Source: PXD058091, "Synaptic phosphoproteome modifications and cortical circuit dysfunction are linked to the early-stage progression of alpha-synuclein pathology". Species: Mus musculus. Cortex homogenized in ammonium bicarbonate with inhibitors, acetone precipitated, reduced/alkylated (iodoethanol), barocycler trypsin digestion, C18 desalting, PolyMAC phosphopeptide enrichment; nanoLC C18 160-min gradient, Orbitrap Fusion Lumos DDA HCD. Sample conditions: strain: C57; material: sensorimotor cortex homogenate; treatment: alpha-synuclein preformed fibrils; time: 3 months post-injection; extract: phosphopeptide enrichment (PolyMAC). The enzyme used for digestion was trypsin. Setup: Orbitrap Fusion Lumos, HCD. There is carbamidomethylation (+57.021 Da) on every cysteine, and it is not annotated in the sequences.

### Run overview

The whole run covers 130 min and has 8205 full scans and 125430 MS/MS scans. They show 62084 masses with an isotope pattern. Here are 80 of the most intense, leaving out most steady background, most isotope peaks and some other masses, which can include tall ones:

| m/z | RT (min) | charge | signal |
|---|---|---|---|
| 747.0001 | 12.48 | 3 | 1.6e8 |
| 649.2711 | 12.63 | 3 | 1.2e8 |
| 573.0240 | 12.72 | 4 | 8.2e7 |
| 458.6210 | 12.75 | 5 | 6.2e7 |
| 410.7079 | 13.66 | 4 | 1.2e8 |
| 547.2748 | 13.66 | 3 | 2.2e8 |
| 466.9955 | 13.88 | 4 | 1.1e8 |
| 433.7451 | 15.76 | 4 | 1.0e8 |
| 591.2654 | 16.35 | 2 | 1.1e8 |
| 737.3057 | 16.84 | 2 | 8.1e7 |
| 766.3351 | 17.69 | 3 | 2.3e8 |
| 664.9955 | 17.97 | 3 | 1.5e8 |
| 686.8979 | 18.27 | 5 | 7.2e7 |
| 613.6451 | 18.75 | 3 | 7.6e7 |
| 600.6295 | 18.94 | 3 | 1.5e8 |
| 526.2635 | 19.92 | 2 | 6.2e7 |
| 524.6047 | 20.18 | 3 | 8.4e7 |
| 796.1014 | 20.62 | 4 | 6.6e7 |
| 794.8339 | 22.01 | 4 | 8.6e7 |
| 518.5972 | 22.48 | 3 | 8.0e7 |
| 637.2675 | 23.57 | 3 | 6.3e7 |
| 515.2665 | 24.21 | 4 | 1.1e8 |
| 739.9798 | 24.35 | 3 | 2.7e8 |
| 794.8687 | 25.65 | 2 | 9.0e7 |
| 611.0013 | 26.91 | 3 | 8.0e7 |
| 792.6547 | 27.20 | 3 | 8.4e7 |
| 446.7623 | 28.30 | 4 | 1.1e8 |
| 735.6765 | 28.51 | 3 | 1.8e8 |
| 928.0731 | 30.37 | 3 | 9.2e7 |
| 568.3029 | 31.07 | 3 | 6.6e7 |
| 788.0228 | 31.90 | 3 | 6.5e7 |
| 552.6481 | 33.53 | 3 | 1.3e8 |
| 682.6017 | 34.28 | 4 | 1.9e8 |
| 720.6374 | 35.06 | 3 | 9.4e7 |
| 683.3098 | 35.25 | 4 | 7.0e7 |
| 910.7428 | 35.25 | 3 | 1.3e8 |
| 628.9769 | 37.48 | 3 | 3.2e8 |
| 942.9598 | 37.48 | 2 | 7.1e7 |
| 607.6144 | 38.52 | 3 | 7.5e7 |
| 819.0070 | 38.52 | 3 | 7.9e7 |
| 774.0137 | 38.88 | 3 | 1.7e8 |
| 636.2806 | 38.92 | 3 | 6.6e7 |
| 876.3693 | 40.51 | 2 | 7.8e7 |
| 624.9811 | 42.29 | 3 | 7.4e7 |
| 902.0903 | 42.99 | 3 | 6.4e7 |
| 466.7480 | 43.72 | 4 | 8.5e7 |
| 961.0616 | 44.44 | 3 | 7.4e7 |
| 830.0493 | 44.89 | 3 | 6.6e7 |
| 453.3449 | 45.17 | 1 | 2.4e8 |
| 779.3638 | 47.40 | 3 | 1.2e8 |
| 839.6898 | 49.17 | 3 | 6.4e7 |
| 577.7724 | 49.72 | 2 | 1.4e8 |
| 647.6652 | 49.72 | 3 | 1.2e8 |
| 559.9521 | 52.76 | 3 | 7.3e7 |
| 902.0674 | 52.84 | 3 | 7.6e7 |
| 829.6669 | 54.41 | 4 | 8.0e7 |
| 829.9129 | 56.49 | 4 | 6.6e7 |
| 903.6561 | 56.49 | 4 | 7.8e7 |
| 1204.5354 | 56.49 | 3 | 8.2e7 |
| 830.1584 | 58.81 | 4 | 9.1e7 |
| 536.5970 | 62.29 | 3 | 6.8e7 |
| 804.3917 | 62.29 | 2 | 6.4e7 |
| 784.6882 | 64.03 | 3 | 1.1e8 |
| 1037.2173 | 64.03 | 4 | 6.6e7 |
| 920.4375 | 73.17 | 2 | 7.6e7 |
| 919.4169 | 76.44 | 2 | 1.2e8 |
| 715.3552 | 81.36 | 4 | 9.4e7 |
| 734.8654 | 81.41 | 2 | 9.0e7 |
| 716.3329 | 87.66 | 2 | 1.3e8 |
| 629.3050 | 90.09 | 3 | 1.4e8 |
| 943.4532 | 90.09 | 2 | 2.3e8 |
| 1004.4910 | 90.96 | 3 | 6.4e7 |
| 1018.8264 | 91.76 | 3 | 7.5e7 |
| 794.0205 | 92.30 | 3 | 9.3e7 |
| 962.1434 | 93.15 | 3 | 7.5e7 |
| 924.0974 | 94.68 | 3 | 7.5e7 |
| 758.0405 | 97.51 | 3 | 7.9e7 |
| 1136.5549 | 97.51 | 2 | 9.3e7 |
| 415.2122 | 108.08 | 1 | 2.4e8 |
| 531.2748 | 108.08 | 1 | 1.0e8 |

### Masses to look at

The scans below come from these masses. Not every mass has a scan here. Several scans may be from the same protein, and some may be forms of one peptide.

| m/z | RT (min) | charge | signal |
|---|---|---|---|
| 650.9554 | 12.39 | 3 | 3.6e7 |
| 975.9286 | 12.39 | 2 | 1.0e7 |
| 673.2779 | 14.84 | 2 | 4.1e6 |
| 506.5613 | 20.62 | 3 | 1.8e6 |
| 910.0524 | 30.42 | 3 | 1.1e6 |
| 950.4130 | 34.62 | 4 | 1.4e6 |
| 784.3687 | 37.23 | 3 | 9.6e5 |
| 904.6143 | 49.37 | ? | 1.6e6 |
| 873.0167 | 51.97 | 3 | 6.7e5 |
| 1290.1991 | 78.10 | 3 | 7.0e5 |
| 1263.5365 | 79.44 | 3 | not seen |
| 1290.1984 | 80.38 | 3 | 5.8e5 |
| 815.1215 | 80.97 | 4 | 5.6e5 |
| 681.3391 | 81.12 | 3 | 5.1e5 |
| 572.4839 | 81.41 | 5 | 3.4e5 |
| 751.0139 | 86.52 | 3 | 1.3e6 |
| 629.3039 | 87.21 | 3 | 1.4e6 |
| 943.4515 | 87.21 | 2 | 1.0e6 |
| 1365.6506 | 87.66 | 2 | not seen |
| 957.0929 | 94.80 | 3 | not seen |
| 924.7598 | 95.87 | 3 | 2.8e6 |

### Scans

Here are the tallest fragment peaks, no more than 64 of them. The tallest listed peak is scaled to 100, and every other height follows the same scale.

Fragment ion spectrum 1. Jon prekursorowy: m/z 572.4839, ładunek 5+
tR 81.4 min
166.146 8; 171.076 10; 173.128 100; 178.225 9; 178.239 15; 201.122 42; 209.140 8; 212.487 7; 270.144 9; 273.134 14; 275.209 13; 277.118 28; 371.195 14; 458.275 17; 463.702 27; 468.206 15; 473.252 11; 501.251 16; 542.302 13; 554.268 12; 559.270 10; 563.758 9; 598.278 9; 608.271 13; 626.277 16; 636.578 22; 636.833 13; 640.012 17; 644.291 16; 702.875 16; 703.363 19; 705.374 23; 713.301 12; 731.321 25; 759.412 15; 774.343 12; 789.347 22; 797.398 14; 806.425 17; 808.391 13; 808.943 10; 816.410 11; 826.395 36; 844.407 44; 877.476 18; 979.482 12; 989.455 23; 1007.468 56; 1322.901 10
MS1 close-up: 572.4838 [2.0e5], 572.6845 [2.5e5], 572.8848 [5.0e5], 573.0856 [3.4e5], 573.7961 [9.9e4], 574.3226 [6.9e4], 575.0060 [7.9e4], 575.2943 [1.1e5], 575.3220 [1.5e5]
Best match: SLS(ph)TSGESLYHVLGLDKNATSDDIKK [40%] / SLSTSGES(ph)LYHVLGLDKNATSDDIKK [25%] / SLSTS(ph)GESLYHVLGLDKNATSDDIKK [15%] / SLST(ph)SGESLYHVLGLDKNATSDDIKK [10%]
Ion assignments (top candidate): 173.128 (a2+), 201.122 (b2+), 270.144 (b3-H3PO4+), 275.209 (y2+), 371.195 (b4-H3PO4+), 644.291 (b7-H3PO4+), 702.875 (y13++), 705.374 (y6+), 731.321 (b8-H3PO4+), 759.412 (y14++), 797.398 (y22+++), 806.425 (y7+), 808.943 (y15++), 844.407 (b9-H3PO4+), 877.476 (y8+), 1007.468 (b10-H3PO4+)

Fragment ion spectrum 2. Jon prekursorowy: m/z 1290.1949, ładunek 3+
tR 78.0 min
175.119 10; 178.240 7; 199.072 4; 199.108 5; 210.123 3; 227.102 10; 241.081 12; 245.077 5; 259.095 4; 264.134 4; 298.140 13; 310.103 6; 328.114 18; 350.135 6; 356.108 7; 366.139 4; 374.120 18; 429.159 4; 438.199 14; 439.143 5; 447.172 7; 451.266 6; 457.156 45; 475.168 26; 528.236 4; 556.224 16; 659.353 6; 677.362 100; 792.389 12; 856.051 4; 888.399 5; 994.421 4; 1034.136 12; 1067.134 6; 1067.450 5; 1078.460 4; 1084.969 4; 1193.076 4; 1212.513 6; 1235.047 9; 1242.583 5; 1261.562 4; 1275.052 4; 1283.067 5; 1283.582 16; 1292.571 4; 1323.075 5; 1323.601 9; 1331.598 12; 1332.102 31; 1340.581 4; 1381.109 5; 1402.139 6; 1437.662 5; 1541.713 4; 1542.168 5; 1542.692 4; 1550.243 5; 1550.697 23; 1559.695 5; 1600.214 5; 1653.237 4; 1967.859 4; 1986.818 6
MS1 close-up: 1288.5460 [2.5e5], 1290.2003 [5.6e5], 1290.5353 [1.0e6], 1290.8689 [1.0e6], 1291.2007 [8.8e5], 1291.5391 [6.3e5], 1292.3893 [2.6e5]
Best match: (ac)-SEDTVPEAAS(ph)PPPSQGQHYFDRFS(ph)EDDPEYLR [70%] / (ac)-SEDTVPEAAS(ph)PPPS(ph)QGQHYFDRFSEDDPEYLR [15%]
Ion assignments (top candidate): 175.119 (y1+), 199.108 (int PE-CO), 227.102 (int PE), 241.081 (b2-H2O+), 245.077 (int ED), 259.095 (b2+), 298.140 (int PEA), 328.114 (int DDP), 356.108 (b3-H2O+), 374.120 (b3+), 447.172 (a4+), 451.266 (y3+), 457.156 (b4-H2O+), 475.168 (b4+), 556.224 (b5-H2O+), 659.353 (y5-H2O+), 677.362 (y5+), 792.389 (y6+), 1283.067 (y21-H3PO4++), 1331.598 (y22-H3PO4++), 1332.102 (y22-H3PO4++ isotope)

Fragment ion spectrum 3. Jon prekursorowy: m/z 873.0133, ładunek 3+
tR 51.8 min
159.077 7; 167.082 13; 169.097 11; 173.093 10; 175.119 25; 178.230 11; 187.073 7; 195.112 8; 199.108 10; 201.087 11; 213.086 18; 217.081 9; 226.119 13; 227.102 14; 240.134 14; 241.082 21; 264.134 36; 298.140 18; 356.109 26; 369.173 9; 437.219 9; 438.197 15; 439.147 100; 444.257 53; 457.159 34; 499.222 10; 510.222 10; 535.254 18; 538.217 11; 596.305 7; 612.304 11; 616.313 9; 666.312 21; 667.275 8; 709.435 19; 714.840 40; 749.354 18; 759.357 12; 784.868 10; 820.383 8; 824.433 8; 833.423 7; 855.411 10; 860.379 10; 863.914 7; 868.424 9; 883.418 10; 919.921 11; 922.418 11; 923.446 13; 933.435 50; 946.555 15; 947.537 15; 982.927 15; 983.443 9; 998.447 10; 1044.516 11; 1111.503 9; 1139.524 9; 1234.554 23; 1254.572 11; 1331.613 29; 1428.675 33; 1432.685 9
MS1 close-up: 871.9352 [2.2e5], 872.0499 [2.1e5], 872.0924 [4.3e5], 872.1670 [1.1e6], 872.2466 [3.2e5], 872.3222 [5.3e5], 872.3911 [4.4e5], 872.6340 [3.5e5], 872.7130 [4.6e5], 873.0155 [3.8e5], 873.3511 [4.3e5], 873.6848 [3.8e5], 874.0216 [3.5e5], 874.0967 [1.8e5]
Best match: (ac)-S(ph)EDTVPEAAS(ph)PPPSQGQHYFDR [95%]
Ion assignments: 175.119 (y1+), 241.082 (b2-H3PO4+), 298.140 (int PEA), 356.109 (b3-H3PO4+), 369.173 (y5++), 437.219 (y3+), 457.159 (b4-H3PO4+), 666.312 (y11++), 714.840 (y12++), 749.354 (y13-H3PO4++), 784.868 (y14-H3PO4++), 820.383 (y15-H3PO4++), 860.379 (y15-H2O++), 922.418 (y7+), 933.435 (y17-H3PO4++), 1234.554 (y10+), 1331.613 (y11+), 1428.675 (y12+)

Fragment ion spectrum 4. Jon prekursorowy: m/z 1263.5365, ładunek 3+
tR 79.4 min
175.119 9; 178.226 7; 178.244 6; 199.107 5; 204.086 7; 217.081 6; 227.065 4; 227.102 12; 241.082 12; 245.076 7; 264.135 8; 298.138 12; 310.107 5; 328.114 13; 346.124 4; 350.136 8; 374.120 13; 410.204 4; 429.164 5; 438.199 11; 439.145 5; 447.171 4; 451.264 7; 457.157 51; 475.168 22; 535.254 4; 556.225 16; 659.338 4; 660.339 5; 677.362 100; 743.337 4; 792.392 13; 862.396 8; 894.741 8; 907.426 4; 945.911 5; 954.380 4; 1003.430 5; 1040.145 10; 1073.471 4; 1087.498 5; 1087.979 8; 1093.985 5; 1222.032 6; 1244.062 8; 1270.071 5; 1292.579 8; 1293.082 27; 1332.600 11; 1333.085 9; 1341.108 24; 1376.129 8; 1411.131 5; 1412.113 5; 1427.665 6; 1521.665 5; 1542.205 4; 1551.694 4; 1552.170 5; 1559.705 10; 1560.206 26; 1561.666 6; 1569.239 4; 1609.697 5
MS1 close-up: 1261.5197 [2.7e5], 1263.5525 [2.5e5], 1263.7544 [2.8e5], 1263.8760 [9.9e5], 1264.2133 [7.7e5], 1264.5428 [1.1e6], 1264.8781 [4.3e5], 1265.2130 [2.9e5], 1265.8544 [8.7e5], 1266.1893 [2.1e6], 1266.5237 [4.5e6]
Best match: (ac)-SEDTVPEAAS(ph)PPPSQGQHYFDRFSEDDPEYLR [60%] / (ac)-SEDTVPEAASPPPS(ph)QGQHYFDRFSEDDPEYLR [20%] / (ac)-SEDTVPEAASPPPSQGQHYFDRFS(ph)EDDPEYLR [5%]
Ion assignments (top candidate): 175.119 (y1+), 199.107 (int PE-CO), 217.081 (int DT), 227.065 (int ED-H2O), 227.102 (int PE), 241.082 (b2-H2O+), 245.076 (int ED), 298.138 (int PEA), 328.114 (int DDP), 346.124 (a3+), 374.120 (b3+), 410.204 (int PPSQ), 447.171 (a4+), 451.264 (y3+), 457.157 (b4-H2O+), 475.168 (b4+), 556.225 (b5-H2O+), 660.339 (y5-NH3+), 677.362 (y5+), 792.392 (y6+), 907.426 (y7+), 1087.498 (y17++)

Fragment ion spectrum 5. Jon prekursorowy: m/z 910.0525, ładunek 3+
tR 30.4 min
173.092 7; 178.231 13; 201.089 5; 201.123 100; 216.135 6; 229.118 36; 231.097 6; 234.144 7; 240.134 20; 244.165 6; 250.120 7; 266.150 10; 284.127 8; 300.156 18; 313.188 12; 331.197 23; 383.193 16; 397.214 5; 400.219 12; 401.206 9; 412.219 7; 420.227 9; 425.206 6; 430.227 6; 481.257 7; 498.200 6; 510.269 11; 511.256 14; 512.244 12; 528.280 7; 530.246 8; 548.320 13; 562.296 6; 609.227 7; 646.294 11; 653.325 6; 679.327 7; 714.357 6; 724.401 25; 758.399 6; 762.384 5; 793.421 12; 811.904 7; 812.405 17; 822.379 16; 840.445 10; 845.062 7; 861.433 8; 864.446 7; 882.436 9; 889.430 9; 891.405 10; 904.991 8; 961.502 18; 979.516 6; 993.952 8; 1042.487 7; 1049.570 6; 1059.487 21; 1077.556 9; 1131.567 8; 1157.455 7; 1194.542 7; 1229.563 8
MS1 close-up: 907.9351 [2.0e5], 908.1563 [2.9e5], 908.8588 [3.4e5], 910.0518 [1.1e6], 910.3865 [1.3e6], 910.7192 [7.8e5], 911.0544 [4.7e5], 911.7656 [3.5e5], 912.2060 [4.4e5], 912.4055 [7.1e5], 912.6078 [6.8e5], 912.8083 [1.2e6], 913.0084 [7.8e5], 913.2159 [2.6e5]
Best match: DIATEKPGS(ph)PVKST(ph)PAS(ph)PVQS(ph)PSK [45%] / DIATEKPGS(ph)PVKS(ph)TPAS(ph)PVQS(ph)PSK [35%] / DIATEKPGSPVKS(ph)T(ph)PAS(ph)PVQS(ph)PSK [10%]
Ion assignments (top candidate): 173.092 (int AT), 201.123 (a2+), 216.135 (y2-H2O+), 229.118 (b2+), 231.097 (int TE), 234.144 (y2+), 300.156 (b3+), 313.188 (y3-H2O+), 331.197 (y3+), 383.193 (b4-H2O+), 400.219 (y4-H3PO4+), 401.206 (b4+), 412.219 (int EKPG), 430.227 (int ATEK), 498.200 (y4+), 512.244 (b5-H2O+), 528.280 (y5-H3PO4+), 530.246 (b5+), 609.227 (y5-NH3+), 646.294 (int PGS(ph)PVK), 724.401 (y7-H3PO4+), 812.405 (b8+), 822.379 (y7+), 891.405 (y8-H3PO4+), 1059.487 (y10-H3PO4+), 1077.556 (b11-H3PO4+), 1157.455 (y10+)

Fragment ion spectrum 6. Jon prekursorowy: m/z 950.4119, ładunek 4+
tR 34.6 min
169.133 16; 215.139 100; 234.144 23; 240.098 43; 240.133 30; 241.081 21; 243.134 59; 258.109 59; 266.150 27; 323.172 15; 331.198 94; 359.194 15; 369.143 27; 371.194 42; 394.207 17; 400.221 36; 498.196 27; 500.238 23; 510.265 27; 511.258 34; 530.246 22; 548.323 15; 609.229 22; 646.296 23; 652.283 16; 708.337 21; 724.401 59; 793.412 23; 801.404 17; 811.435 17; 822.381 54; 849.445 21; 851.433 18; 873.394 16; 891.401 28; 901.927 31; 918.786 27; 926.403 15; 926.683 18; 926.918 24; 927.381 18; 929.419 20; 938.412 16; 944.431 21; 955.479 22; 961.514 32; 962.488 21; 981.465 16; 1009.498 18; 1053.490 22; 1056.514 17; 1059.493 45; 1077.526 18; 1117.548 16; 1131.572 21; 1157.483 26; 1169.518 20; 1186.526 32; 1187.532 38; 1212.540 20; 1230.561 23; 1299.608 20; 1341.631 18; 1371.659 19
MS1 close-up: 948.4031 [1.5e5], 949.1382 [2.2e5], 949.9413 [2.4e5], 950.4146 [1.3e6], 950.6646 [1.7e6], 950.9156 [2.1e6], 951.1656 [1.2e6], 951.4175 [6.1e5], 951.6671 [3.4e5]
Best match: LEQEQEGEKDIATEKPGS(ph)PVKST(ph)PAS(ph)PVQS(ph)PSK [40%] / LEQEQEGEKDIATEKPGS(ph)PVKS(ph)TPAS(ph)PVQS(ph)PSK [20%] / LEQEQEGEKDIATEKPGSPVKS(ph)T(ph)PAS(ph)PVQS(ph)PSK [10%] / LEQEQEGEKDIAT(ph)EKPGSPVKST(ph)PAS(ph)PVQS(ph)PSK [5%]
Ion assignments (top candidate): 215.139 (a2+), 234.144 (y2+), 240.098 (int EQ-H2O), 243.134 (b2+), 258.109 (int EQ), 331.198 (y3+), 359.194 (int TEK), 371.194 (b3+), 400.221 (y4-H3PO4+), 498.196 (y4+), 500.238 (b4+), 530.246 (y10-H3PO4++), 609.229 (y5-NH3+), 646.296 (int PGS(ph)PVK), 724.401 (y7-H3PO4+), 822.381 (y7+), 891.401 (y8-H3PO4+), 1053.490 (b9-H2O+), 1059.493 (y10-H3PO4+), 1157.483 (y10+), 1186.526 (b10+), 1187.532 (b10+ isotope), 1299.608 (b11+)

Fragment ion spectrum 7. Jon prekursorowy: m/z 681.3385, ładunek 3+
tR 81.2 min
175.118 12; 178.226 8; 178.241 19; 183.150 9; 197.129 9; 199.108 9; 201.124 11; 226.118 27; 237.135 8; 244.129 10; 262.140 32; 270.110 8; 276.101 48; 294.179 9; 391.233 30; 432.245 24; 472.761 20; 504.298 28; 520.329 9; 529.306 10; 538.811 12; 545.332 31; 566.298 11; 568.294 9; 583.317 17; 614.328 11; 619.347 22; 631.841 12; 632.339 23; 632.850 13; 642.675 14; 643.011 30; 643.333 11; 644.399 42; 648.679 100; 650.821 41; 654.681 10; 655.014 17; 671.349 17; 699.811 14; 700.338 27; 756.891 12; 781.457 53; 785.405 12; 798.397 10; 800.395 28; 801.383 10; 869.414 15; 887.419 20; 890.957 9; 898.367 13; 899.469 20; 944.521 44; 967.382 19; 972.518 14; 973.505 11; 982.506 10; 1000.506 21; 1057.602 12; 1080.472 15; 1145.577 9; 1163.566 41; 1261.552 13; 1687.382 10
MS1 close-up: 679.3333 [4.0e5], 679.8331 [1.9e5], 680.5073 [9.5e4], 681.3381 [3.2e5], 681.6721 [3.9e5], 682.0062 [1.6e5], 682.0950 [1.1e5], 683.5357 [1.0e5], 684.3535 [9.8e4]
Best match: RSLS(ph)TSGESLYHVLGLDK [35%] / RSLSTS(ph)GESLYHVLGLDK [25%] / RS(ph)LSTSGESLYHVLGLDK [20%] / RSLST(ph)SGESLYHVLGLDK [20%]
Ion assignments (top candidate): 201.124 (int SL), 237.135 (int HV), 244.129 (y2-H2O+), 262.140 (y2+), 391.233 (y7++), 432.245 (y4+), 472.761 (y8++), 529.306 (y9++), 545.332 (y5+), 614.328 (b6-H3PO4+), 644.399 (y6+), 648.679 (p-H3PO4+++), 650.821 (b12-H3PO4++), 671.349 (b7-H3PO4+), 699.811 (b12++), 756.891 (b14-H3PO4++), 781.457 (y7+), 785.405 (b15-H3PO4++), 800.395 (b8-H3PO4+), 887.419 (b9-H3PO4+), 898.367 (b8+), 899.469 (b17-H3PO4++), 944.521 (y8+), 967.382 (b9-H2O+), 1000.506 (b10-H3PO4+), 1057.602 (y9+), 1080.472 (b10-H2O+), 1163.566 (b11-H3PO4+), 1261.552 (b11+)

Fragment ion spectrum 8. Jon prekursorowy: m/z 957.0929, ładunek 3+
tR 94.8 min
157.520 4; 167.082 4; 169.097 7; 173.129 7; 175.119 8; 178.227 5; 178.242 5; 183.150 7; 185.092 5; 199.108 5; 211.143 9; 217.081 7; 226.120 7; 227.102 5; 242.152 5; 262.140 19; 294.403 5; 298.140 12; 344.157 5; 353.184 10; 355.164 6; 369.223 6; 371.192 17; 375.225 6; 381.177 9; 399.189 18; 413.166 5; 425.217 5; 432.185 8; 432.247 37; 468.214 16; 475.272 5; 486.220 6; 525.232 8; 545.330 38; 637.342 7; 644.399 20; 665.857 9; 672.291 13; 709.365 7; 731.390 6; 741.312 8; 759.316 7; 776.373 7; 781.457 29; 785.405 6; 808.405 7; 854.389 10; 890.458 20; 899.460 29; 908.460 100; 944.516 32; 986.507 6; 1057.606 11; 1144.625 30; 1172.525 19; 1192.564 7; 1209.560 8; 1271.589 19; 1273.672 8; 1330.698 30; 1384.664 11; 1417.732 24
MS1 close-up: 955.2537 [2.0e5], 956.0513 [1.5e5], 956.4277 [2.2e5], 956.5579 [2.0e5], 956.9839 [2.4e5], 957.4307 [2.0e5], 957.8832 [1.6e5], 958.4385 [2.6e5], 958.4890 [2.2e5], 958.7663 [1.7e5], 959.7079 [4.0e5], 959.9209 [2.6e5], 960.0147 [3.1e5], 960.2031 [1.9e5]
Best match: M(ox)ADQRQRS(ph)LS(ph)TSGESLYHVLGLDK with an M+2 precursor [20%] / M(ox)ADQ(deam)RQRS(ph)LS(ph)TSGESLYHVLGLDK with an M+1 precursor [20%] / M(ox)ADQRQ(deam)RS(ph)LS(ph)TSGESLYHVLGLDK with an M+1 precursor [20%] / M(ox)ADQRQRS(ph)LST(ph)SGESLYHVLGLDK with an M+2 precursor [15%]
Ion assignments (top candidate): 262.140 (y2+), 375.225 (y3+), 432.247 (y4+), 545.330 (y5+), 637.342 (y11++), 644.399 (y6+), 665.857 (y12++), 709.365 (y13++), 781.457 (y7+), 944.516 (y8+), 1057.606 (y9+), 1144.625 (y10+), 1273.672 (y11+), 1330.698 (y12+), 1417.732 (y13+)

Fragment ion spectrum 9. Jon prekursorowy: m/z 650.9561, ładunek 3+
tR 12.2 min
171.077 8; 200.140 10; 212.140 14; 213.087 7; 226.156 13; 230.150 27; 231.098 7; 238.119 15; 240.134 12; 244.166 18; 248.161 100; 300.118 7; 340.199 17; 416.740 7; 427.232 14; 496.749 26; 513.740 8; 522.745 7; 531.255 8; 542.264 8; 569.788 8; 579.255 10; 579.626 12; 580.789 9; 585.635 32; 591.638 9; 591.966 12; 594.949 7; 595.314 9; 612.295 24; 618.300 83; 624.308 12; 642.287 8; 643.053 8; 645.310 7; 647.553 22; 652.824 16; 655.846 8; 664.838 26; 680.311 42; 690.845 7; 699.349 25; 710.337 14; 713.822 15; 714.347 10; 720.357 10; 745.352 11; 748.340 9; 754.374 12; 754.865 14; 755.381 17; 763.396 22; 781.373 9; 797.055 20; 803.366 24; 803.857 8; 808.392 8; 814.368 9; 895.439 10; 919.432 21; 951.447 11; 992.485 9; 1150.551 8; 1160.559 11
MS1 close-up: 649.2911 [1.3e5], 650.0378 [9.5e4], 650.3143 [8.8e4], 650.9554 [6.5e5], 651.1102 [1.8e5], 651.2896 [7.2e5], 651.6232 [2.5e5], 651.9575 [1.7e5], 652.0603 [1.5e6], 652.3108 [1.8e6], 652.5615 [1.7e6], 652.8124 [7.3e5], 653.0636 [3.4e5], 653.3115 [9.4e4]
Best match: AGTKS(ph)PAVS(ph)PSKTSEDTK [95%]
Ion assignments: 230.150 (y2-H2O+), 248.161 (y2+), 340.199 (b4-H2O+), 427.232 (b5-H3PO4+), 496.749 (y9++), 531.255 (y10-H3PO4++), 579.255 (y5+), 580.789 (y11-H3PO4++), 595.314 (b7-H3PO4+), 618.300 (p-H3PO4+++), 664.838 (y13-H3PO4++), 680.311 (y6+), 713.822 (y13++), 748.340 (y14-H3PO4++), 803.366 (b16-H3PO4++), 808.392 (y7+), 895.439 (y8+), 992.485 (y9+), 1160.559 (y11-H3PO4+)

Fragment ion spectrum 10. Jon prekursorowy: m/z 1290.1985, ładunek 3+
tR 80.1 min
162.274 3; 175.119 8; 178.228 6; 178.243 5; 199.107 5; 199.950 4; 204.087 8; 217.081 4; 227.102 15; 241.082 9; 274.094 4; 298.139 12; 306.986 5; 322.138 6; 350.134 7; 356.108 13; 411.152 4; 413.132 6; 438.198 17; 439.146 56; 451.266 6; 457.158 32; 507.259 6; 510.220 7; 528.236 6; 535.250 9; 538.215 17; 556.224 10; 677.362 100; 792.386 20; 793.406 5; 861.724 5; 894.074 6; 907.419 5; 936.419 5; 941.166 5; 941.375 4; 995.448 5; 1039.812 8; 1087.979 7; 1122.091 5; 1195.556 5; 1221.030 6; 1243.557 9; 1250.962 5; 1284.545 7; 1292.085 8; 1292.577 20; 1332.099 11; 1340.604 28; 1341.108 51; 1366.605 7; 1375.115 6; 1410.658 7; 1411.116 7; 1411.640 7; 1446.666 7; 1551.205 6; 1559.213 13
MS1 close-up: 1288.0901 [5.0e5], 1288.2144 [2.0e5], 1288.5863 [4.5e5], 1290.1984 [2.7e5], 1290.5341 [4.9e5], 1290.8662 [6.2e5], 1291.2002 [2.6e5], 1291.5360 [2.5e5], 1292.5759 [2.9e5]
Compared with scan 3, the neutral mass is about 1251.56 Da heavier. Shared peaks include that scan's y1+. Shifted by that mass, divided by the ion's charge: scan 3's y11++ to 1292.085 (y21++ here), y12++ to 1340.604 (y22++ here).
Best match: (ac)-S(ph)EDTVPEAAS(ph)PPPSQGQHYFDRFSEDDPEYLR [85%]
Ion assignments: 175.119 (y1+), 199.107 (int PE-CO), 217.081 (int DT), 227.102 (int PE), 241.082 (b2-H3PO4+), 298.139 (int PEA), 356.108 (b3-H3PO4+), 451.266 (y3+), 457.158 (b4-H3PO4+), 507.259 (int PPPSQ), 510.220 (y8-NH3++), 556.224 (b5-H3PO4+), 677.362 (y5+), 792.386 (y6+), 907.419 (y7+), 1243.557 (y20++), 1292.085 (y21++), 1292.577 (y21++ isotope), 1332.099 (y22-NH3++), 1340.604 (y22++), 1341.108 (y22++ isotope), 1375.115 (y23-H3PO4++), 1410.658 (y24-H3PO4++), 1559.213 (y27-H3PO4++)

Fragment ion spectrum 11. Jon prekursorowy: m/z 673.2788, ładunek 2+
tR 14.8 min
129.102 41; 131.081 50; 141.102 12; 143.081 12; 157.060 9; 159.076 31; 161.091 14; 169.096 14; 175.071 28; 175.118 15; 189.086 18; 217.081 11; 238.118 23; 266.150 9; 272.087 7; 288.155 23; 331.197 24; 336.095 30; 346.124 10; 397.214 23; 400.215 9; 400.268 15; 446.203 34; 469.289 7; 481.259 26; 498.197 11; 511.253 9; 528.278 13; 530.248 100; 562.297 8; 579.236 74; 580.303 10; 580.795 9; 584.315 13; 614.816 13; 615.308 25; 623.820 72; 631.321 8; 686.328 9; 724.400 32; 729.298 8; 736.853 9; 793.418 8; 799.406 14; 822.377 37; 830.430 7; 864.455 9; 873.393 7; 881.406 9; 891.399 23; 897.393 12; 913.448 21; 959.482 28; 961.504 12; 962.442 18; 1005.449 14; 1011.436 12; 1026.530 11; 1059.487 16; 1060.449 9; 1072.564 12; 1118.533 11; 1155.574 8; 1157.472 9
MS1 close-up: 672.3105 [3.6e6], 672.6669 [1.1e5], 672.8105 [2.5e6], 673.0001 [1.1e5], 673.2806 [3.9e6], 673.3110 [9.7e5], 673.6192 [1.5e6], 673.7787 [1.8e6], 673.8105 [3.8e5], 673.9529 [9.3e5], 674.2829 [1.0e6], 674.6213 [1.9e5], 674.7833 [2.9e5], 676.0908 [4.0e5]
Best match: STPAS(ph)PVQS(ph)PSK [95%]
Ion assignments: 129.102 (y1-H2O+), 161.091 (a2+), 189.086 (b2+), 331.197 (y3+), 336.095 (int PAS(ph)), 400.215 (y4-H3PO4+), 446.203 (y8-H3PO4++), 498.197 (y4+), 528.278 (y5-H3PO4+), 530.248 (y10-H3PO4++), 579.236 (y10++), 724.400 (y7-H3PO4+), 822.377 (y7+), 891.399 (y8-H3PO4+), 962.442 (y9-H3PO4+), 1059.487 (y10-H3PO4+), 1157.472 (y10+)

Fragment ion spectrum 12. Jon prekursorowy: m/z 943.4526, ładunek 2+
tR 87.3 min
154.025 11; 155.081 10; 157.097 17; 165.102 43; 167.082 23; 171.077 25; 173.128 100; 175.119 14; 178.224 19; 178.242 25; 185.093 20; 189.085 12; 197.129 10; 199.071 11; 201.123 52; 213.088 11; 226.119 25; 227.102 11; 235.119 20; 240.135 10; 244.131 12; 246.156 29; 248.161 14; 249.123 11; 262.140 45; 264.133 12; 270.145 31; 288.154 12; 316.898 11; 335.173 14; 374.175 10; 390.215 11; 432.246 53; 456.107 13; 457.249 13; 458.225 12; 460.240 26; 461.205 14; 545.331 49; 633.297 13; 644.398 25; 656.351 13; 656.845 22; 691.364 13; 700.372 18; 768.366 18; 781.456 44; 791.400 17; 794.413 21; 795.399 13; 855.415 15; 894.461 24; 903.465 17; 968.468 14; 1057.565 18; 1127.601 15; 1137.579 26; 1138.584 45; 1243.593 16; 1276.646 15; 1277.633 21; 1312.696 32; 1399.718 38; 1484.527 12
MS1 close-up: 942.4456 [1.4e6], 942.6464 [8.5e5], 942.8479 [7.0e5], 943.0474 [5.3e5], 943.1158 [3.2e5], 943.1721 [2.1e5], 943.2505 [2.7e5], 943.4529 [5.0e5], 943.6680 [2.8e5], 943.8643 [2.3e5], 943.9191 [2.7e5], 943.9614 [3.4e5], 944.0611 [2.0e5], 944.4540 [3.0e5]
Best match: SLSTSGES(ph)LYHVLGLDK [98%]
Ion assignments: 171.077 (int ST-H2O), 173.128 (a2+), 189.085 (int ST), 201.123 (b2+), 244.131 (y2-H2O+), 262.140 (y2+), 270.145 (b3-H2O+), 288.154 (b3+), 432.246 (y4+), 458.225 (b5-H2O+), 545.331 (y5+), 644.398 (y6+), 656.845 (y12-H3PO4++), 781.456 (y7+), 894.461 (p-H3PO4++), 1243.593 (b12-H3PO4+), 1312.696 (y12-H3PO4+), 1399.718 (y13-H3PO4+)

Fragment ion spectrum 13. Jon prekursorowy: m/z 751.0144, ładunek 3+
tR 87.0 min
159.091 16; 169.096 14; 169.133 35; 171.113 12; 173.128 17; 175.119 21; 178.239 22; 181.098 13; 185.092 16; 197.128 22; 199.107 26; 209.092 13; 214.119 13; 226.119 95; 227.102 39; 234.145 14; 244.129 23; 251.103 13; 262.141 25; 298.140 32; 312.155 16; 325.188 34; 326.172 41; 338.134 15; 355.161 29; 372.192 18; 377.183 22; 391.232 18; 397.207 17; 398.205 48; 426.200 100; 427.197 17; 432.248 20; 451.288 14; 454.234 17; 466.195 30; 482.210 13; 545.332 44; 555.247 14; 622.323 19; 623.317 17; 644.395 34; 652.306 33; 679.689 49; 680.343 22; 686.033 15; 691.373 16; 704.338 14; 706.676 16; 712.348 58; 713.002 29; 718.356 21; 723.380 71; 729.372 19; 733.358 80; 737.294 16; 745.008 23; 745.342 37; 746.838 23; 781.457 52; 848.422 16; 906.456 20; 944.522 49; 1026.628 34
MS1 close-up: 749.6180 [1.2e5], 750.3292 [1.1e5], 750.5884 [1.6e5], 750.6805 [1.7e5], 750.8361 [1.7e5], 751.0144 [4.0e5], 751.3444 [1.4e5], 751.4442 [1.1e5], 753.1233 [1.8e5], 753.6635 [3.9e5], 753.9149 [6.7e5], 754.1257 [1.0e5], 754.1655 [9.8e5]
Best match: QRSLS(ph)TSGES(ph)LYHVLGLDK with an M+1 precursor [15%] / QRS(ph)LSTSGES(ph)LYHVLGLDK with an M+1 precursor [10%] / QRSLSTS(ph)GES(ph)LYHVLGLDK with an M+1 precursor [10%] / QRSLS(ph)TS(ph)GESLYHVLGLDK with an M+1 precursor [10%]
Ion assignments (top candidate): 244.129 (y2-H2O+), 262.141 (y2+), 372.192 (b3+), 391.232 (y7++), 432.248 (y4+), 545.332 (y5+), 644.395 (y6+), 745.008 (p-NH3+++), 745.342 (p-NH3+++ isotope), 781.457 (y7+), 944.522 (y8+)

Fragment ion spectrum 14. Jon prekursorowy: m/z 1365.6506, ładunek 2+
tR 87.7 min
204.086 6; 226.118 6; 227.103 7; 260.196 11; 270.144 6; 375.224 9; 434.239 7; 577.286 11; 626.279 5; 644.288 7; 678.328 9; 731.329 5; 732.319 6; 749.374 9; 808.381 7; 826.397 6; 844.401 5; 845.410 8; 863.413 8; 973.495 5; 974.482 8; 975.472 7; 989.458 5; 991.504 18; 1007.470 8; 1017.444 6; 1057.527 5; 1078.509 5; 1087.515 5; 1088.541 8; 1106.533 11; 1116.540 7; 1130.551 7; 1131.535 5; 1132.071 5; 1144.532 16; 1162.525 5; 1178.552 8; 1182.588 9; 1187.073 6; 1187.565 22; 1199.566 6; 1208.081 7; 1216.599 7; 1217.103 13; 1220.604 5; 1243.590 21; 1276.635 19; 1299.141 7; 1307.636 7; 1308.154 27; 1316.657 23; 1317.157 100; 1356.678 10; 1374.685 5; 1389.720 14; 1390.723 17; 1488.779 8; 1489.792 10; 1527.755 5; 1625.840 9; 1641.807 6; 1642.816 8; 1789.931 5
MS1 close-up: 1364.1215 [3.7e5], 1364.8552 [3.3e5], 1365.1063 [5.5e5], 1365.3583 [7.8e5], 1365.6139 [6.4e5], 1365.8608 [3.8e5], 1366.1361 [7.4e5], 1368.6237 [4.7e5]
Best match: SLS(ph)TSGESLYHVLGLDKNATSDDIK [35%] / SLSTSGES(ph)LYHVLGLDKNATSDDIK [30%] / SLSTS(ph)GESLYHVLGLDKNATSDDIK [15%] / SLST(ph)SGESLYHVLGLDKNATSDDIK [10%]
Ion assignments (top candidate): 260.196 (y2+), 270.144 (b3-H3PO4+), 375.224 (y3+), 577.286 (y5+), 644.288 (b7-H3PO4+), 678.328 (y6+), 731.329 (b8-H3PO4+), 749.374 (y7+), 844.401 (b9-H3PO4+), 845.410 (y8-H2O+), 863.413 (y8+), 973.495 (y9-H2O+), 974.482 (y9-NH3+), 991.504 (y9+), 1007.470 (b10-H3PO4+), 1106.533 (y10+), 1144.532 (b11-H3PO4+), 1178.552 (b22++), 1187.073 (b23-H3PO4++), 1216.599 (y23-H3PO4++), 1217.103 (y23-H3PO4++ isotope), 1243.590 (b12-H3PO4+), 1276.635 (y12+), 1316.657 (p-H3PO4++), 1356.678 (b13-H3PO4+), 1389.720 (y13+), 1390.723 (y13+ isotope), 1488.779 (y14+), 1489.792 (y14+ isotope), 1625.840 (y15+), 1641.807 (b16-H3PO4+), 1642.816 (b16-H3PO4+ isotope)

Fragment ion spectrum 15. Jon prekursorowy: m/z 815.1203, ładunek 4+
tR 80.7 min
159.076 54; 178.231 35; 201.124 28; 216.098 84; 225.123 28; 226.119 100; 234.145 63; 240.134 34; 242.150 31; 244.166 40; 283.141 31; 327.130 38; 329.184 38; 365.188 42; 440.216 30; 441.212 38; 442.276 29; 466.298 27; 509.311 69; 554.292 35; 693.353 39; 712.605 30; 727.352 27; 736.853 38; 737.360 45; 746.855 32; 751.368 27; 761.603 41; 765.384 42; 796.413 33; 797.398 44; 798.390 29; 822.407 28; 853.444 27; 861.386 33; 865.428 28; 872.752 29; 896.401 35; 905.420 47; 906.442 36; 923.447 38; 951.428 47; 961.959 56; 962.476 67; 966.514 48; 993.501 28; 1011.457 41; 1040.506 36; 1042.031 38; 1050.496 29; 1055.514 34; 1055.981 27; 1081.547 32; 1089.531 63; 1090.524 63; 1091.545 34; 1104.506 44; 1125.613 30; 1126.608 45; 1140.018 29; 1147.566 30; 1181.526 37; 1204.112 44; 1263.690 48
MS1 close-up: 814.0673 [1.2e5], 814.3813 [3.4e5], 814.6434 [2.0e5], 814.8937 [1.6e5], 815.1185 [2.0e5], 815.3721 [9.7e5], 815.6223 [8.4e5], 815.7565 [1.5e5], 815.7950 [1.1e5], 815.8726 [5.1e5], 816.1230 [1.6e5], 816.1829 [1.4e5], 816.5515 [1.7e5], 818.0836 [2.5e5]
Best match: SAGPQS(ph)QLLASVIAEKSRS(ph)PS(ph)TESQLMSK [20%] / SAGPQSQLLAS(ph)VIAEKSRS(ph)PS(ph)TESQLMSK [15%] / SAGPQS(ph)QLLAS(ph)VIAEKSRSPS(ph)TESQLMSK [10%] / SAGPQS(ph)QLLAS(ph)VIAEKSRS(ph)PSTESQLMSK [10%]
Ion assignments (top candidate): 159.076 (b2+), 216.098 (b3+), 226.119 (int AGP), 234.145 (y2+), 283.141 (int GPQ), 329.184 (int AEK), 365.188 (y3+), 441.212 (b5+), 693.353 (y6+), 751.368 (b8-H3PO4+), 822.407 (y7+), 865.428 (b17-H2O++), 923.447 (y8+), 1089.531 (y10-H3PO4+), 1104.506 (y19-NH3++), 1140.018 (y20-NH3++)

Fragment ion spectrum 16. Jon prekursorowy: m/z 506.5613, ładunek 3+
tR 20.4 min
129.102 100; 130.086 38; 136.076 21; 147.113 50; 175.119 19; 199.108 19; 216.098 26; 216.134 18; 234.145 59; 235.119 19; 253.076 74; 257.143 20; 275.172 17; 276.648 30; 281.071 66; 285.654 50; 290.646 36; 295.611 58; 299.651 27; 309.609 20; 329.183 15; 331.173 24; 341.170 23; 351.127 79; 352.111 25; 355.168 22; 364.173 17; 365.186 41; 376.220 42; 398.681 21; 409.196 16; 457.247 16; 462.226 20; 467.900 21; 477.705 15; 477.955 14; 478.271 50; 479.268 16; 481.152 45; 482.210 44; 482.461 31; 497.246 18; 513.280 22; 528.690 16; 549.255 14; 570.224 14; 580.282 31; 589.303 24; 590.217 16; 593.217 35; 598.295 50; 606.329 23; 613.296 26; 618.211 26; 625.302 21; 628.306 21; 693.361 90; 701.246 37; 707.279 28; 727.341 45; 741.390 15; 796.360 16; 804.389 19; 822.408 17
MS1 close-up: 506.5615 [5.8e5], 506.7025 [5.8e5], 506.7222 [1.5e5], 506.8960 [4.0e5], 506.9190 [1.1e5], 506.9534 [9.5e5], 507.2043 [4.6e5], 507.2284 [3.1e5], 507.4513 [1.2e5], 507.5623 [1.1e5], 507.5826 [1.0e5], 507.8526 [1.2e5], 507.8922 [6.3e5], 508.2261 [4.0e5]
Best match: SRSPS(ph)TESQLMSK [70%] / SRS(ph)PSTESQLMSK [10%] / SRSPST(ph)ESQLMSK [10%] / S(ph)RSPSTESQLMSK [5%]
Ion assignments (top candidate): 129.102 (y1-H2O+), 130.086 (y1-NH3+), 147.113 (y1+), 216.134 (y2-H2O+), 234.145 (y2+), 299.651 (b6-H3PO4++), 329.183 (int SQL), 331.173 (b3+), 364.173 (b7-H3PO4++), 365.186 (y3+), 462.226 (y8++), 478.271 (y4+), 497.246 (b5-H3PO4+), 589.303 (y5-NH3+), 598.295 (b6-H3PO4+), 606.329 (y5+), 693.361 (y6+), 727.341 (b7-H3PO4+), 804.389 (y7-H2O+), 822.408 (y7+)

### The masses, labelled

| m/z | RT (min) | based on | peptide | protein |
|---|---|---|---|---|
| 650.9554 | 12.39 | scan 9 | AGTKS(ph)PAVS(ph)PSKTSEDTK | Add2 |
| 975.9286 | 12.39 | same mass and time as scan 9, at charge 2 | AGTKS(ph)PAVS(ph)PSKTSEDTK | Add2 |
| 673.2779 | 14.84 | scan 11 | STPAS(ph)PVQS(ph)PSK | Add2 |
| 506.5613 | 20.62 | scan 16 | SRSPS(ph)TESQLMSK (site uncertain) | Add2 |
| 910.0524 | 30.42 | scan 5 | DIATEKPGS(ph)PVKST(ph)PAS(ph)PVQS(ph)PSK (site uncertain) | Add2 |
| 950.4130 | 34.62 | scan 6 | LEQEQEGEKDIATEKPGS(ph)PVKST(ph)PAS(ph)PVQS(ph)PSK (only a guess) | Add2, if the peptide is right |
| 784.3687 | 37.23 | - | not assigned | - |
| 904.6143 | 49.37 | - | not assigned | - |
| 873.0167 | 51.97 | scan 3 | (ac)-S(ph)EDTVPEAAS(ph)PPPSQGQHYFDR | Add2 |
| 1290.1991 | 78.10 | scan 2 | (ac)-SEDTVPEAAS(ph)PPPSQGQHYFDRFS(ph)EDDPEYLR (site uncertain) | Add2 |
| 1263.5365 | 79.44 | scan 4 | (ac)-SEDTVPEAAS(ph)PPPSQGQHYFDRFSEDDPEYLR (site uncertain) | Add2 |
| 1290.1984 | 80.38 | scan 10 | (ac)-S(ph)EDTVPEAAS(ph)PPPSQGQHYFDRFSEDDPEYLR | Add2 |
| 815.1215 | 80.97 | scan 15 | SAGPQS(ph)QLLASVIAEKSRS(ph)PS(ph)TESQLMSK (only a guess) | Add2, if the peptide is right |
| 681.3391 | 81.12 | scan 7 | RSLS(ph)TSGESLYHVLGLDK (site uncertain) | Dnajc5 |
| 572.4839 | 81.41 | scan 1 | SLS(ph)TSGESLYHVLGLDKNATSDDIKK (site uncertain) | Dnajc5 |
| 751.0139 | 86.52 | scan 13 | QRSLS(ph)TSGES(ph)LYHVLGLDK with an M+1 precursor (only a guess) | Dnajc5, if the peptide is right |
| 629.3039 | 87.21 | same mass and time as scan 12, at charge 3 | SLSTSGES(ph)LYHVLGLDK | Dnajc5 |
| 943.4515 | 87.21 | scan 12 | SLSTSGES(ph)LYHVLGLDK | Dnajc5 |
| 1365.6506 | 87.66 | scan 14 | SLS(ph)TSGESLYHVLGLDKNATSDDIK (site uncertain) | Dnajc5 |
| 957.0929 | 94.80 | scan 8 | M(ox)ADQRQRS(ph)LS(ph)TSGESLYHVLGLDK with an M+2 precursor (only a guess) | Dnajc5, if the peptide is right |
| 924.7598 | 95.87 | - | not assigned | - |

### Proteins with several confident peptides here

- Scans 1, 7, 12 and 14: 4 peptides of DnaJ homolog subfamily C member 5 (Dnajc5, P60904). These scans cover residues 7-33 of its 198 residues. Scans 8 and 13 may belong here too.
- Scans 2, 3, 4, 5, 9, 10, 11 and 16: 6 peptides of Beta-adducin (Add2, Q9QYB8). These scans cover residues 2-33, 528-540 and 586-627 of its 725 residues. Scans 6 and 15 may belong here too.